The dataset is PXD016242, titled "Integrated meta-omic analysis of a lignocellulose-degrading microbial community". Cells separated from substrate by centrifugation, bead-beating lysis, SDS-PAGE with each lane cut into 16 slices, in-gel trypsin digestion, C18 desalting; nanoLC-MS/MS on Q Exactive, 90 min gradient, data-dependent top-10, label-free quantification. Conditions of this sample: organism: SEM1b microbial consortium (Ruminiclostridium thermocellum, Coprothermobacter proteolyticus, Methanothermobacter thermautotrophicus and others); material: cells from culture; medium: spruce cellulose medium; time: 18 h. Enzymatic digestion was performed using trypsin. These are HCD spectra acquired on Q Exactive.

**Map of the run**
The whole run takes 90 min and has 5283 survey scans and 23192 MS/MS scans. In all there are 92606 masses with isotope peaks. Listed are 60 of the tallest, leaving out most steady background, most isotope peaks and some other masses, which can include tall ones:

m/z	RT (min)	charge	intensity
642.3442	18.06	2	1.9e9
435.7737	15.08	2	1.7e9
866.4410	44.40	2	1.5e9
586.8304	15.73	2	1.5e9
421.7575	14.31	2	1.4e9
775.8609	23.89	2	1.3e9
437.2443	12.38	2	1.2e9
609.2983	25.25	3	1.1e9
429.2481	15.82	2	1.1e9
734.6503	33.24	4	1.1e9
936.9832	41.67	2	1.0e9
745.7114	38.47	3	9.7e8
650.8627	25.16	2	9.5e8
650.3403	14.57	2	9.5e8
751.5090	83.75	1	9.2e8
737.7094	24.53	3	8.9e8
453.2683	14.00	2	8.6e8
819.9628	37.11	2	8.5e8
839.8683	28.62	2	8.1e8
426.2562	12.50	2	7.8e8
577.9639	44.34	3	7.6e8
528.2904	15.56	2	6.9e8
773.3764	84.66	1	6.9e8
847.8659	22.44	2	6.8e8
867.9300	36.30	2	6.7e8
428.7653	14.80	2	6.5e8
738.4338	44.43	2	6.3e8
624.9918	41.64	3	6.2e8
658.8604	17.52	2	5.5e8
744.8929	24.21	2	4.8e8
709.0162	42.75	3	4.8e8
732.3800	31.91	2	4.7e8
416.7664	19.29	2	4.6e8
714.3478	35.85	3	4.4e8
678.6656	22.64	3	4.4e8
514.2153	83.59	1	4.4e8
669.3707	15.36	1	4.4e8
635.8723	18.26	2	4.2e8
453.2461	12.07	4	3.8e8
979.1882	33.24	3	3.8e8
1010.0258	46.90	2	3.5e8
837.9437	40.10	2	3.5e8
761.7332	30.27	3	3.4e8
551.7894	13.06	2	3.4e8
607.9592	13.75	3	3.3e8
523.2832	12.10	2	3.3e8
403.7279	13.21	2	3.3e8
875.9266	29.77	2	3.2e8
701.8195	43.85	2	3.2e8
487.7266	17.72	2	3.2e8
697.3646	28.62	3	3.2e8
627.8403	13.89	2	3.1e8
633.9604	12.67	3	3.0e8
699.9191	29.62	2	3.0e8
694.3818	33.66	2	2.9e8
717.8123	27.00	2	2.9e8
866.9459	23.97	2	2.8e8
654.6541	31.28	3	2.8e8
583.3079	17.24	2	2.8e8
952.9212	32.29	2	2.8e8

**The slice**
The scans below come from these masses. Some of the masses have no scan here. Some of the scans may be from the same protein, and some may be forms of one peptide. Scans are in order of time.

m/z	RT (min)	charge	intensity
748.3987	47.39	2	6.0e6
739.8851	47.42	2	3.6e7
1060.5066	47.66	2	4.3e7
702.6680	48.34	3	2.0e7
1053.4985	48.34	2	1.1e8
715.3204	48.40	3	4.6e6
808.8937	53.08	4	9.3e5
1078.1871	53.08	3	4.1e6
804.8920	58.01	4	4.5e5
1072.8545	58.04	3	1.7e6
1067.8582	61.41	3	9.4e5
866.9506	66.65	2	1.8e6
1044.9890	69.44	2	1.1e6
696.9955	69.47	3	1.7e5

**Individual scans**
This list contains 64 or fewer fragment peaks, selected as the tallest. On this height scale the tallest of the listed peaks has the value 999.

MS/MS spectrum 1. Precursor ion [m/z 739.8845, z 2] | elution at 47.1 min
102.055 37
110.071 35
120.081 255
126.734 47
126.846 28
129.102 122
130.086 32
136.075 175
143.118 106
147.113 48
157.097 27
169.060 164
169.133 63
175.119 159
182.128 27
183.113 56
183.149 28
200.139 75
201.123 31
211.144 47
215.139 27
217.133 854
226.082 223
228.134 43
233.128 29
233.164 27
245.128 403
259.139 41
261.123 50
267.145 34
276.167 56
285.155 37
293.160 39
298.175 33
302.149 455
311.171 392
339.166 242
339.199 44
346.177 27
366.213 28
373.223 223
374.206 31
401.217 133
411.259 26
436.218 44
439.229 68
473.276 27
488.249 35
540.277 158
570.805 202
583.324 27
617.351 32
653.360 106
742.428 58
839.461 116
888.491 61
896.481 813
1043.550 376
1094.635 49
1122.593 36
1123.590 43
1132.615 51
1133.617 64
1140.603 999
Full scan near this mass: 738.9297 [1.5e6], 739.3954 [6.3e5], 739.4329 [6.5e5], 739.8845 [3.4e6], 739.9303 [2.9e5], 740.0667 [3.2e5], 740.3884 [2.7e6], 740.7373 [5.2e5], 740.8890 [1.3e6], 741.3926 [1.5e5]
Explained peaks:
* 175.119 = y1
* 276.167 = y2
* 439.229 = y3
* 540.277 = y4
* 653.360 = y5
* 839.461 = y7
* 896.481 = y8
* 1043.550 = y9
* 1140.603 = y10
* 570.805 = y10(2+)
* 169.060 = b2
* 226.082 = b3
* 339.166 = b4
* 436.218 = b5
* 259.139 = y2-NH3
* 1122.593 = y10-H2O
* 311.171 = a4
* 129.102 = int GV-CO
* 157.097 = int GV
* 183.113 = int SI-H2O
* 183.149 = int IP-CO
* 201.123 = int SI
* 211.144 = int IP
* 215.139 = int IT
* 217.133 = int PF-CO
* 245.128 = int PF
* 302.149 = int PFG
* 401.217 = int PFGV
* 488.249 = int PFGVS
* 120.081 = F immonium
* 136.075 = Y immonium
* 1123.590 = y10-H2O isotope
Suggested sequence: AN[-17.0265]GIPFGVSITYTR, likely, 75%

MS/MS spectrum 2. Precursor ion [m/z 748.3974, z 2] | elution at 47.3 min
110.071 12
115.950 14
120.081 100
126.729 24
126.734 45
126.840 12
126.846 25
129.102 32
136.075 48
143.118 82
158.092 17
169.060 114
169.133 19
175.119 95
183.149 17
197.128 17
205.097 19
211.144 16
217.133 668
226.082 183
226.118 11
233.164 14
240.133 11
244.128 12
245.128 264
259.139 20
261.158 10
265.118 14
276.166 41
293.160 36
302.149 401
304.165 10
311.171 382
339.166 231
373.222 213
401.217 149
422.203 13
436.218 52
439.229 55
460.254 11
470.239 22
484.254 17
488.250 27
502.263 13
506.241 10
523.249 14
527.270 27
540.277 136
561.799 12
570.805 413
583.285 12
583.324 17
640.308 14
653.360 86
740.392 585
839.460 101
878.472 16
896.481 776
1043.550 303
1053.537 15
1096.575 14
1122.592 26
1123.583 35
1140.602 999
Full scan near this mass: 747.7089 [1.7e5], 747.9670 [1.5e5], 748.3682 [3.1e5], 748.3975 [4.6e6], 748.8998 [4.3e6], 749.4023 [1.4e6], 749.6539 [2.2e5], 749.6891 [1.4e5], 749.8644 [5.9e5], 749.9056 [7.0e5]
Explained peaks:
* 175.119 = y1
* 276.166 = y2
* 439.229 = y3
* 540.277 = y4
* 653.360 = y5
* 740.392 = y6
* 839.460 = y7
* 896.481 = y8
* 1043.550 = y9
* 1140.602 = y10
* 570.805 = y10(2+)
* 259.139 = y2-NH3
* 422.203 = y3-NH3
* 523.249 = y4-NH3
* 878.472 = y8-H2O
* 1122.592 = y10-H2O
* 1123.583 = y10-NH3
* 561.799 = y10-H2O(2+)
* 169.060 = b2-NH3
* 226.082 = b3-NH3
* 339.166 = b4-NH3
* 436.218 = b5-NH3
* 583.285 = b6-NH3
* 640.308 = b7-NH3
* 158.092 = a2
* 183.149 = int IP-CO
* 205.097 = int FG
* 211.144 = int IP
* 217.133 = int PF-CO
* 226.118 = int GVS-H2O
* 244.128 = int GVS
* 245.128 = int PF
* 265.118 = int TY
* 302.149 = int PFG
* 304.165 = int FGV
* 401.217 = int PFGV
* 488.250 = int PFGVS
* 120.081 = F immonium
* 136.075 = Y immonium
Suggested sequence: ANGIPFGVSITYTR, confident, 98%

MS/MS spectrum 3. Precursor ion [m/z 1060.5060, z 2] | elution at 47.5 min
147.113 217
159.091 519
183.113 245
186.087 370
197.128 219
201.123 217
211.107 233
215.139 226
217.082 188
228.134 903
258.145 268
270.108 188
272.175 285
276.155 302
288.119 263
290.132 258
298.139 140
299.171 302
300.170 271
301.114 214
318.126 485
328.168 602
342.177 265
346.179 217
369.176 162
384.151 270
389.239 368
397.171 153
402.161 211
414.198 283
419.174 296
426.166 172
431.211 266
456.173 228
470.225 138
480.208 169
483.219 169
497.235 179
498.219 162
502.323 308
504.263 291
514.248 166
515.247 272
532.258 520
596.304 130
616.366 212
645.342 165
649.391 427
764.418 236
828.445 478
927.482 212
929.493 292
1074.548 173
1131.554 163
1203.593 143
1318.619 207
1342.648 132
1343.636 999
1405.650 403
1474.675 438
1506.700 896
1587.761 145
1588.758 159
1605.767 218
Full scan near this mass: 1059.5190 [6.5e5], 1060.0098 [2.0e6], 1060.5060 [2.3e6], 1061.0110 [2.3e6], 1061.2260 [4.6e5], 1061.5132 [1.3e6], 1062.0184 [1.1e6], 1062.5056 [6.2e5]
Explained peaks: none
Suggested sequence: none found

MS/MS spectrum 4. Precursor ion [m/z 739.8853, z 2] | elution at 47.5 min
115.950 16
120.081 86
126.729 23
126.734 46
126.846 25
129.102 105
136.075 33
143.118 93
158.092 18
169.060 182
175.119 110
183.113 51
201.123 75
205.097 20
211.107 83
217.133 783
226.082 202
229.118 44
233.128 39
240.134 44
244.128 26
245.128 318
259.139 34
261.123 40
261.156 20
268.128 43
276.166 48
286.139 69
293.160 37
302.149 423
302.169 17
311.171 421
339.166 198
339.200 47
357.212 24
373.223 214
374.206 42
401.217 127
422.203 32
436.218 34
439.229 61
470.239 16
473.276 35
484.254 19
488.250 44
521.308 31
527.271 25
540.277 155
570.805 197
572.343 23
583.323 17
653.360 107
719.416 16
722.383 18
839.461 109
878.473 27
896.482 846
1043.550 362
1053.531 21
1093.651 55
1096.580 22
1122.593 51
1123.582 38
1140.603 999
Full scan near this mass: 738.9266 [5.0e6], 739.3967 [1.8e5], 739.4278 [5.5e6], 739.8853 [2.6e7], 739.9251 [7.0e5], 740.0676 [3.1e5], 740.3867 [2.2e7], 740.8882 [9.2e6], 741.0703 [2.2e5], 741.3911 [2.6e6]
Against scan 2, the neutral mass is about 17.02 Da lighter. Recurring here: scan 2's y3, y4, y5, y7, y8, y9, y10 and y10(2+).
Explained peaks:
* 175.119 = y1
* 276.166 = y2
* 439.229 = y3
* 540.277 = y4
* 653.360 = y5
* 839.461 = y7
* 896.482 = y8
* 1043.550 = y9
* 1140.603 = y10
* 570.805 = y10(2+)
* 169.060 = b2
* 226.082 = b3
* 339.166 = b4
* 436.218 = b5
* 158.092 = y1-NH3
* 259.139 = y2-NH3
* 422.203 = y3-NH3
* 722.383 = y6-H2O
* 878.473 = y8-H2O
* 1122.593 = y10-H2O
* 1123.582 = y10-NH3
* 311.171 = a4
* 183.113 = int SI-H2O
* 201.123 = int SI
* 205.097 = int FG
* 217.133 = int PF-CO
* 244.128 = int GVS
* 245.128 = int PF
* 268.128 = int N[-17.0265]GI
* 302.149 = int PFG
* 302.169 = int SIT
* 357.212 = int GVSI
* 401.217 = int PFGV
* 488.250 = int PFGVS
* 120.081 = F immonium
* 136.075 = Y immonium
Suggested sequence: AN[-17.0265]GIPFGVSITYTR, likely, 75%

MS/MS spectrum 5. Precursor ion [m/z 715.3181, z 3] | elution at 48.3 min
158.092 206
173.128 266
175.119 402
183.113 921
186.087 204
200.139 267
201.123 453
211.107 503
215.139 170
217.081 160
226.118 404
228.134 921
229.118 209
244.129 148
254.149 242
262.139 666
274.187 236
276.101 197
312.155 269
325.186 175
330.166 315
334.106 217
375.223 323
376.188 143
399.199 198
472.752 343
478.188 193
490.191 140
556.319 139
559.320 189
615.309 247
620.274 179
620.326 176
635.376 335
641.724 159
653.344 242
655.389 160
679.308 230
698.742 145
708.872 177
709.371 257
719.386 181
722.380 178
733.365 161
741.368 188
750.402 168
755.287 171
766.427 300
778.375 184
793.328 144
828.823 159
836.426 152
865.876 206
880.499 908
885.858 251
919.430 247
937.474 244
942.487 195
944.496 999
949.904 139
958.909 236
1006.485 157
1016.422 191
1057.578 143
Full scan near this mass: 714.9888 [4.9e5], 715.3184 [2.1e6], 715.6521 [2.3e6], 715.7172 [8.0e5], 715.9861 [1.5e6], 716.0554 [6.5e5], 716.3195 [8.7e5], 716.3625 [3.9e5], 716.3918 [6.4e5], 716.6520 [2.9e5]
Explained peaks:
* 262.139 = y2
* 375.223 = y3
* 635.376 = y5
* 750.402 = y6
* 865.876 = y14(2+)
* 958.909 = y16(2+)
* 228.134 = b2
* 244.129 = y2-H2O
* 949.904 = y16-H2O(2+)
* 211.107 = b2-NH3
* 200.139 = a2
* 376.188 = int DFL
Suggested sequence: LNADTVTSDEFYDFLIDK with a calcium ion in place of two protons (+37.947 Da) (unlocalised), possible, 40%

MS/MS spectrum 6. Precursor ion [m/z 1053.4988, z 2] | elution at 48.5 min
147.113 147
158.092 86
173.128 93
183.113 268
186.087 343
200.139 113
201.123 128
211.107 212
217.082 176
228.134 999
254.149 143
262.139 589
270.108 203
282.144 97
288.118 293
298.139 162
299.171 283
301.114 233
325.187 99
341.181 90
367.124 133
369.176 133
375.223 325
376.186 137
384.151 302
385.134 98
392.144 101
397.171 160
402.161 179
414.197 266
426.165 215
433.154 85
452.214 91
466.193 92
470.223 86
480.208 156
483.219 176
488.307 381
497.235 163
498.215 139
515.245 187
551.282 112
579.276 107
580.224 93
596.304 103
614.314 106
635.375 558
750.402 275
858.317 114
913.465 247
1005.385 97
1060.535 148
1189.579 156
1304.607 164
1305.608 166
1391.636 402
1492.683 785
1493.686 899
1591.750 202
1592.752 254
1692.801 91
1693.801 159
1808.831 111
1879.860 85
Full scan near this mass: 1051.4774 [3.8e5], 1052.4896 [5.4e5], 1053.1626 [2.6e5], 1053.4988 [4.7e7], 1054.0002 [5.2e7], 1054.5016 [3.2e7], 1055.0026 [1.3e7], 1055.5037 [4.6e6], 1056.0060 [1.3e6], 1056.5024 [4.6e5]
Explained peaks:
* 147.113 = y1
* 262.139 = y2
* 375.223 = y3
* 488.307 = y4
* 635.375 = y5
* 750.402 = y6
* 913.465 = y7
* 1060.535 = y8
* 1189.579 = y9
* 1304.607 = y10
* 1391.636 = y11
* 1492.683 = y12
* 1591.750 = y13
* 1692.801 = y14
* 228.134 = b2
* 299.171 = b3
* 414.197 = b4
* 515.245 = b5
* 614.314 = b6
* 211.107 = b2-NH3
* 282.144 = b3-NH3
* 397.171 = b4-NH3
* 497.235 = b5-H2O
* 498.215 = b5-NH3
* 596.304 = b6-H2O
* 200.139 = a2
* 158.092 = int NA-CO
* 173.128 = int TV-CO
* 183.113 = int TV-H2O
* 186.087 = int NA
* 201.123 = int TV
* 217.082 = int DT
* 270.108 = int ADT-H2O
* 288.118 = int ADT
* 301.114 = int NAD
* 376.186 = int DFL
* 392.144 = int DEF
* 402.161 = int NADT
* 426.165 = int FYD
* 433.154 = int TSDE
* 1305.608 = y10 isotope
* 1493.686 = y12 isotope
* 1592.752 = y13 isotope
* 1693.801 = y14 isotope
Suggested sequence: LNADTVTSDEFYDFLIDK, confident, 99%

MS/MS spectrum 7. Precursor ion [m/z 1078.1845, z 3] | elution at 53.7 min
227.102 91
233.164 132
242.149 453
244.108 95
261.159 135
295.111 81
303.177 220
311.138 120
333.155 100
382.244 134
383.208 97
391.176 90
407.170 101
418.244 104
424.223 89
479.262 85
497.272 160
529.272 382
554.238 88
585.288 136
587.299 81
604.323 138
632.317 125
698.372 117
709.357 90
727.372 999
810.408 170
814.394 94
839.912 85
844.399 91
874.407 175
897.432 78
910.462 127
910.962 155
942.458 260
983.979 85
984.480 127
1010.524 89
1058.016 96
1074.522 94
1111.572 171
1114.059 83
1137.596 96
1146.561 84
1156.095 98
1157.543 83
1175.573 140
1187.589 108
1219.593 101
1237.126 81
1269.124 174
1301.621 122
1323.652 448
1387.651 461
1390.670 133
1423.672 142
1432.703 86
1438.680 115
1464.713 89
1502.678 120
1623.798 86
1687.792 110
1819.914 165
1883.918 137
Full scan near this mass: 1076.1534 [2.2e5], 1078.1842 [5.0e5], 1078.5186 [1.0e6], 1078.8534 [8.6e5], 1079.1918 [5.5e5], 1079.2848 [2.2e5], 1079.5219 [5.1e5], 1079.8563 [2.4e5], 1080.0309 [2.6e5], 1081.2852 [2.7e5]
Explained peaks:
* 303.177 = y2
* 529.272 = y4
* 727.372 = y6
* 874.407 = y7
* 1074.522 = y9
* 1175.573 = y10
* 1387.651 = y12
* 1502.678 = y13
* 1687.792 = y15
* 844.399 = y15(2+)
* 1883.918 = y17
* 1219.593 = y21(2+)
* 242.149 = b3
* 632.317 = b6
* 942.458 = b8
* 709.357 = y6-H2O
* 810.408 = y7-CH4SO
* 1010.524 = y9-CH4SO
* 1111.572 = y10-CH4SO
* 1323.652 = y12-CH4SO
* 1438.680 = y13-CH4SO
* 1623.798 = y15-CH4SO
* 1819.914 = y17-CH4SO
* 1187.589 = y21-CH4SO(2+)
* 604.323 = a6
* 227.102 = int PE
* 233.164 = int LF-CO
* 244.108 = int GW
* 261.159 = int LF
* 295.111 = int FM[+15.9949]
* 311.138 = int YF
* 382.244 = int PVGK
* 391.176 = int FGW
* 407.170 = int GWY
* 424.223 = int YFL
* 497.272 = int PVGKD
* 554.238 = int FGWY
Suggested sequence: GALFGWYFLFM[+15.9949]PVGKDPDTSLM[+15.9949]PTPEQR, confident, 99%

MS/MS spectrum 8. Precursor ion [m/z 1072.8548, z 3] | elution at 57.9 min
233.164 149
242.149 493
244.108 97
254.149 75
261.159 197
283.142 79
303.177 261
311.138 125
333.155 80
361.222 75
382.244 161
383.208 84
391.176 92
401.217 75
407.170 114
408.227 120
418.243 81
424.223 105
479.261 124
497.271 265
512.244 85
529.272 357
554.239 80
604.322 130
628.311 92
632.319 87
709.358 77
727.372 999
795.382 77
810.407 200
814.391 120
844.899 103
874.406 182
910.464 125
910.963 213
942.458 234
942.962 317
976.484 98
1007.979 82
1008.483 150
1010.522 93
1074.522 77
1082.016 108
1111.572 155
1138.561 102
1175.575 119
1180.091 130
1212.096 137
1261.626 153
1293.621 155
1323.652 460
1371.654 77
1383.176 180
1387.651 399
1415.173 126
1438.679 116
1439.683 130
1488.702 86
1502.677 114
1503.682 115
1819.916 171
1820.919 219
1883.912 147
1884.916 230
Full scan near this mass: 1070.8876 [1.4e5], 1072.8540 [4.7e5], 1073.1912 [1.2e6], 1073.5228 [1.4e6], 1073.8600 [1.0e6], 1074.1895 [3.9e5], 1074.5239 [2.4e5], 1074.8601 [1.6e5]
Compared with scan 7, this peptide measures about 15.99 Da lighter. Shared peaks include that scan's y4, y6, y7, y9, y10, y12, y13 and y17.
Explained peaks:
* 303.177 = y2
* 529.272 = y4
* 727.372 = y6
* 874.406 = y7
* 1074.522 = y9
* 1175.575 = y10
* 1387.651 = y12
* 1502.677 = y13
* 1883.912 = y17
* 1007.979 = y18(2+)
* 242.149 = b3
* 632.319 = b6
* 795.382 = b7
* 512.244 = y4-NH3
* 709.358 = y6-H2O
* 810.407 = y7-CH4SO
* 1010.522 = y9-CH4SO
* 1111.572 = y10-CH4SO
* 1323.652 = y12-CH4SO
* 1438.679 = y13-CH4SO
* 1819.916 = y17-CH4SO
* 604.322 = a6
* 254.149 = int PVG
* 382.244 = int PVGK
* 391.176 = int FGW
* 407.170 = int GWY
* 408.227 = int FLF
* 424.223 = int YFL
* 497.271 = int PVGKD
* 554.239 = int FGWY
* 1008.483 = y18(2+) isotope
* 1439.683 = y13-CH4SO isotope
* 1503.682 = y13 isotope
* 1820.919 = y17-CH4SO isotope
* 1884.916 = y17 isotope
Suggested sequence: GALFGWYFLFMPVGKDPDTSLM[+15.9949]PTPEQR, confident, 99%

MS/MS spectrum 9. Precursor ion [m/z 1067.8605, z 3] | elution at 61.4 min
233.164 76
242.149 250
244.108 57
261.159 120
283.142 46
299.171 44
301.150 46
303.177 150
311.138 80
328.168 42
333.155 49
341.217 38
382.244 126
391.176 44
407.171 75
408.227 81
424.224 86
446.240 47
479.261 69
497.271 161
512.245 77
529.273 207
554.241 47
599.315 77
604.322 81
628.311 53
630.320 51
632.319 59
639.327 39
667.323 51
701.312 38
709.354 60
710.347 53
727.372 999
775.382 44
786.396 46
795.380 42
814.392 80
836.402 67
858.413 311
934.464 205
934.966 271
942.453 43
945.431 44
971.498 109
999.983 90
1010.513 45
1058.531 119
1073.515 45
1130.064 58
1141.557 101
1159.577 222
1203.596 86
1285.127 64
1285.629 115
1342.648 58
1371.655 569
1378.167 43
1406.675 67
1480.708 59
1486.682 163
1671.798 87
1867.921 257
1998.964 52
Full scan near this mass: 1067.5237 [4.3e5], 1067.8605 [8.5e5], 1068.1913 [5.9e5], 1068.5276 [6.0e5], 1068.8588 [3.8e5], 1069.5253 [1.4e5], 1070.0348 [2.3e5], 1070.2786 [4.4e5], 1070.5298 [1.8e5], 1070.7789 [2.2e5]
Explained peaks:
* 303.177 = y2
* 529.273 = y4
* 630.320 = y5
* 727.372 = y6
* 858.413 = y7
* 971.498 = y8
* 1058.531 = y9
* 1159.577 = y10
* 1371.655 = y12
* 1486.682 = y13
* 1671.798 = y15
* 836.402 = y15(2+)
* 1867.921 = y17
* 934.464 = y17(2+)
* 1998.964 = y18
* 999.983 = y18(2+)
* 1073.515 = y19(2+)
* 1130.064 = y20(2+)
* 1203.596 = y21(2+)
* 1285.127 = y22(2+)
* 1378.167 = y23(2+)
* 1406.675 = y24(2+)
* 242.149 = b3
* 446.240 = b5
* 632.319 = b6
* 795.380 = b7
* 942.453 = b8
* 512.245 = y4-NH3
* 710.347 = y6-NH3
* 1141.557 = y10-H2O
* 604.322 = a6
* 233.164 = int LF-CO
* 244.108 = int GW
* 261.159 = int LF
* 283.142 = int YF-CO
* 301.150 = int GKD
* 311.138 = int YF
* 328.168 = int MPV
* 382.244 = int PVGK
* 391.176 = int FGW
* 407.171 = int GWY
* 408.227 = int FLF
* 424.224 = int YFL
* 497.271 = int PVGKD
* 554.241 = int FGWY
* 934.966 = y17(2+) isotope
* 1285.629 = y22(2+) isotope
Suggested sequence: GALFGWYFLFMPVGKDPDTSLMPTPEQR as its M+1 isotope, confident, 99%

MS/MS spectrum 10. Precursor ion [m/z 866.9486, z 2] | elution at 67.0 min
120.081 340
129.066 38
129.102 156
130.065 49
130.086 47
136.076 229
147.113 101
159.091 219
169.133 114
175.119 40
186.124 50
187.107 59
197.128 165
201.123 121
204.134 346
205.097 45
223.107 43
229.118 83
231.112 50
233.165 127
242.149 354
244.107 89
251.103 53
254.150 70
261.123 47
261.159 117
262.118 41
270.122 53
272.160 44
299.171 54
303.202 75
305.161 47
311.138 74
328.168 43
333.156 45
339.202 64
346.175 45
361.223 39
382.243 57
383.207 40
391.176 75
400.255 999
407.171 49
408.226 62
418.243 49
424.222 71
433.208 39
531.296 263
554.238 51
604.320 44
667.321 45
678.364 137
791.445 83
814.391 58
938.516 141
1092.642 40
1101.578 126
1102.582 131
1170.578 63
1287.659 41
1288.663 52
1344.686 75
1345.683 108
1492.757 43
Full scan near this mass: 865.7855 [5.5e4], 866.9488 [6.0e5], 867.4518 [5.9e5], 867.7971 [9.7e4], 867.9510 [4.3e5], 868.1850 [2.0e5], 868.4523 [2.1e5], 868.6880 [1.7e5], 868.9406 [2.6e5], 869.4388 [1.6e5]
Explained peaks:
* 147.113 = y1
* 204.134 = y2
* 303.202 = y3
* 400.255 = y4
* 531.296 = y5
* 678.364 = y6
* 791.445 = y7
* 938.516 = y8
* 1101.578 = y9
* 1287.659 = y10
* 1344.686 = y11
* 129.066 = b2
* 242.149 = b3
* 129.102 = y1-H2O
* 130.086 = y1-NH3
* 186.124 = y2-H2O
* 187.107 = y2-NH3
* 382.243 = y4-H2O
* 169.133 = int PV-CO
* 197.128 = int PV
* 205.097 = int FG
* 233.165 = int LF-CO
* 244.107 = int GW
* 254.150 = int PVG
* 261.159 = int LF
* 311.138 = int YF
* 328.168 = int MPV
* 391.176 = int FGW
* 407.171 = int GWY
* 408.226 = int FLF
* 424.222 = int YFL
* 554.238 = int FGWY
* 120.081 = F immonium
* 136.076 = Y immonium
* 159.091 = W immonium
* 1102.582 = y9 isotope
* 1288.663 = y10 isotope
* 1345.683 = y11 isotope
Suggested sequence: GALFGWYFLFMPVGK, confident, 99%

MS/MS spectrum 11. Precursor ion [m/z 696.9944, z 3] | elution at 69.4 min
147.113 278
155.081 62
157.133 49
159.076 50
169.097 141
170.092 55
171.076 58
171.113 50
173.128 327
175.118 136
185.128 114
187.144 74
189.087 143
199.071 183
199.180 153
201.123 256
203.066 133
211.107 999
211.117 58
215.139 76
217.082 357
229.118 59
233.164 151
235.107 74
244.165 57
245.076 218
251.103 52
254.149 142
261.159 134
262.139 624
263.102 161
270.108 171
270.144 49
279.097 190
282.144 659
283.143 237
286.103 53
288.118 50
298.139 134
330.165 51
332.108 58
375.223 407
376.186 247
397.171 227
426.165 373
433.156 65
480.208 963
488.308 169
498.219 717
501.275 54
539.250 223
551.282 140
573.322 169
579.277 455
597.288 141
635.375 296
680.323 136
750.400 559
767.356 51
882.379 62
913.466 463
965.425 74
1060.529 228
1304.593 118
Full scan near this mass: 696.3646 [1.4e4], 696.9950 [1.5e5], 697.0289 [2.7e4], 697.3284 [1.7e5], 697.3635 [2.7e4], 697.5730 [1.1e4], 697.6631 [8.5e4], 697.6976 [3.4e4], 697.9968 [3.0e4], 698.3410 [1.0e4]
Relative to scan 6, the neutral mass is about 17.02 Da lighter. Shared peaks include scan 6's y2, y3, y4, y5, y6, y7, y8 and y10. Moved by the same mass: scan 6's b2 to 211.107, b3 to 282.144, b4 to 397.171, b5 to 498.219, b6 to 597.288.
Explained peaks:
* 147.113 = y1
* 262.139 = y2
* 375.223 = y3
* 488.308 = y4
* 635.375 = y5
* 750.400 = y6
* 913.466 = y7
* 1060.529 = y8
* 1304.593 = y10
* 211.107 = b2
* 282.144 = b3
* 397.171 = b4
* 498.219 = b5
* 597.288 = b6
* 480.208 = b5-H2O
* 579.277 = b6-H2O
* 680.323 = b7-H2O
* 767.356 = b8-H2O
* 882.379 = b9-H2O
* 254.149 = a3
* 171.076 = int TS-H2O
* 173.128 = int TV-CO
* 189.087 = int TS
* 199.071 = int DT-H2O
* 201.123 = int TV
* 203.066 = int SD
* 217.082 = int DT
* 229.118 = int ID
* 233.164 = int FL-CO
* 235.107 = int DF-CO
* 245.076 = int DE
* 251.103 = int YD-CO
* 261.159 = int FL
* 263.102 = int DF
* 270.108 = int ADT-H2O
* 279.097 = int YD
* 288.118 = int ADT
* 332.108 = int SDE
* 376.186 = int DFL
* 426.165 = int FYD
* 433.156 = int TSDE
* 539.250 = int YDFL
Suggested sequence: LN[-17.0265]ADTVTSDEFYDFLIDK, likely, 75%

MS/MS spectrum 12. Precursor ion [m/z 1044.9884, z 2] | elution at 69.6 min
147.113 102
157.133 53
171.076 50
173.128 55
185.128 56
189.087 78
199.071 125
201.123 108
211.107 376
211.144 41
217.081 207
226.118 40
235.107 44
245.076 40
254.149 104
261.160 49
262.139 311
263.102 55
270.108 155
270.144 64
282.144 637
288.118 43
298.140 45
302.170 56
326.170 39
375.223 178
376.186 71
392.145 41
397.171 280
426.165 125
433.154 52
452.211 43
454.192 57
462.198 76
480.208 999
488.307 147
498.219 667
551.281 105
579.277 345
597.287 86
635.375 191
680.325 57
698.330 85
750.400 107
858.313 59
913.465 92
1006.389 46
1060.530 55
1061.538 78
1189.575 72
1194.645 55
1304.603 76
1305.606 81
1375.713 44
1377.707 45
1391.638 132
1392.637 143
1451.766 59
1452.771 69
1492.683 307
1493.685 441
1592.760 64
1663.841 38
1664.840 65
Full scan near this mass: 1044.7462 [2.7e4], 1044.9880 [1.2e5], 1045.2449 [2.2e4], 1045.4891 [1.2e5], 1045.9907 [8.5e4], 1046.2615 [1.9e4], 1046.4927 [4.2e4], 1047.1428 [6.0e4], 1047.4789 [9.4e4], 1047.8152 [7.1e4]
Relative to scan 6, the neutral mass is about 17.02 Da lighter. Recurring here: scan 6's y5, y6, y7, y8, y9, y10, y11 and y12. Shifted by that mass: scan 6's b2 to 211.107, b3 to 282.144, b4 to 397.171, b5 to 498.219, b6 to 597.287.
Explained peaks:
* 147.113 = y1
* 262.139 = y2
* 375.223 = y3
* 488.307 = y4
* 635.375 = y5
* 750.400 = y6
* 913.465 = y7
* 1060.530 = y8
* 1189.575 = y9
* 1304.603 = y10
* 1391.638 = y11
* 1492.683 = y12
* 211.107 = b2
* 282.144 = b3
* 397.171 = b4
* 498.219 = b5
* 597.287 = b6
* 698.330 = b7
* 480.208 = b5-H2O
* 579.277 = b6-H2O
* 680.325 = b7-H2O
* 254.149 = a3
* 171.076 = int TS-H2O
* 173.128 = int TV-CO
* 189.087 = int TS
* 199.071 = int DT-H2O
* 201.123 = int TV
* 217.081 = int DT
* 235.107 = int DF-CO
* 245.076 = int DE
* 261.160 = int FL
* 263.102 = int DF
* 270.108 = int ADT-H2O
* 288.118 = int ADT
* 302.170 = int TVT
* 376.186 = int DFL
* 392.145 = int DEF
* 426.165 = int FYD
* 433.154 = int TSDE
* 1305.606 = y10 isotope
* 1392.637 = y11 isotope
* 1493.685 = y12 isotope
Suggested sequence: LN[-17.0265]ADTVTSDEFYDFLIDK, likely, 75%

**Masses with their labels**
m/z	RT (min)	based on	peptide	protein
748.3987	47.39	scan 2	ANGIPFGVSITYTR	Fe-S oxidoreductase (B5Y9U8)
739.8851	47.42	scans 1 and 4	AN[-17.0265]GIPFGVSITYTR (uncertain)	Fe-S oxidoreductase (B5Y9U8), if the peptide is right
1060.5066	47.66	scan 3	not assigned	-
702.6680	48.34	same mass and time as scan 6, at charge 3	LNADTVTSDEFYDFLIDK	Fe-S oxidoreductase (B5Y9U8)
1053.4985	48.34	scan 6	LNADTVTSDEFYDFLIDK	Fe-S oxidoreductase (B5Y9U8)
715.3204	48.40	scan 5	LNADTVTSDEFYDFLIDK and a calcium ion in place of two protons (+37.947 Da), position not fixed by the fragments (only a guess)	Fe-S oxidoreductase (B5Y9U8), if the peptide is right
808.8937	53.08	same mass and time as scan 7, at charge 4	GALFGWYFLFM[+15.9949]PVGKDPDTSLM[+15.9949]PTPEQR	Fe-S oxidoreductase (B5Y9U8)
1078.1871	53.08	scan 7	GALFGWYFLFM[+15.9949]PVGKDPDTSLM[+15.9949]PTPEQR	Fe-S oxidoreductase (B5Y9U8)
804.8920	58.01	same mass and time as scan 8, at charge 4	GALFGWYFLFMPVGKDPDTSLM[+15.9949]PTPEQR	Fe-S oxidoreductase (B5Y9U8)
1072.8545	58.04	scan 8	GALFGWYFLFMPVGKDPDTSLM[+15.9949]PTPEQR	Fe-S oxidoreductase (B5Y9U8)
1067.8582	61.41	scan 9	GALFGWYFLFMPVGKDPDTSLMPTPEQR as its M+1 isotope	Fe-S oxidoreductase (B5Y9U8)
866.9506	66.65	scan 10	GALFGWYFLFMPVGK	Fe-S oxidoreductase (B5Y9U8)
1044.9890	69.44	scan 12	LN[-17.0265]ADTVTSDEFYDFLIDK (uncertain)	Fe-S oxidoreductase (B5Y9U8), if the peptide is right
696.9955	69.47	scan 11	LN[-17.0265]ADTVTSDEFYDFLIDK (uncertain)	Fe-S oxidoreductase (B5Y9U8), if the peptide is right

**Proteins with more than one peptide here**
- Scans 2, 6, 7, 8, 9 and 10: 4 peptides of Fe-S oxidoreductase (COPRO5265_1239, B5Y9U8, Coprothermobacter proteolyticus). These scans cover residues 238-297 of its 477 residues. Scans 1, 4, 5, 11 and 12 may belong here too.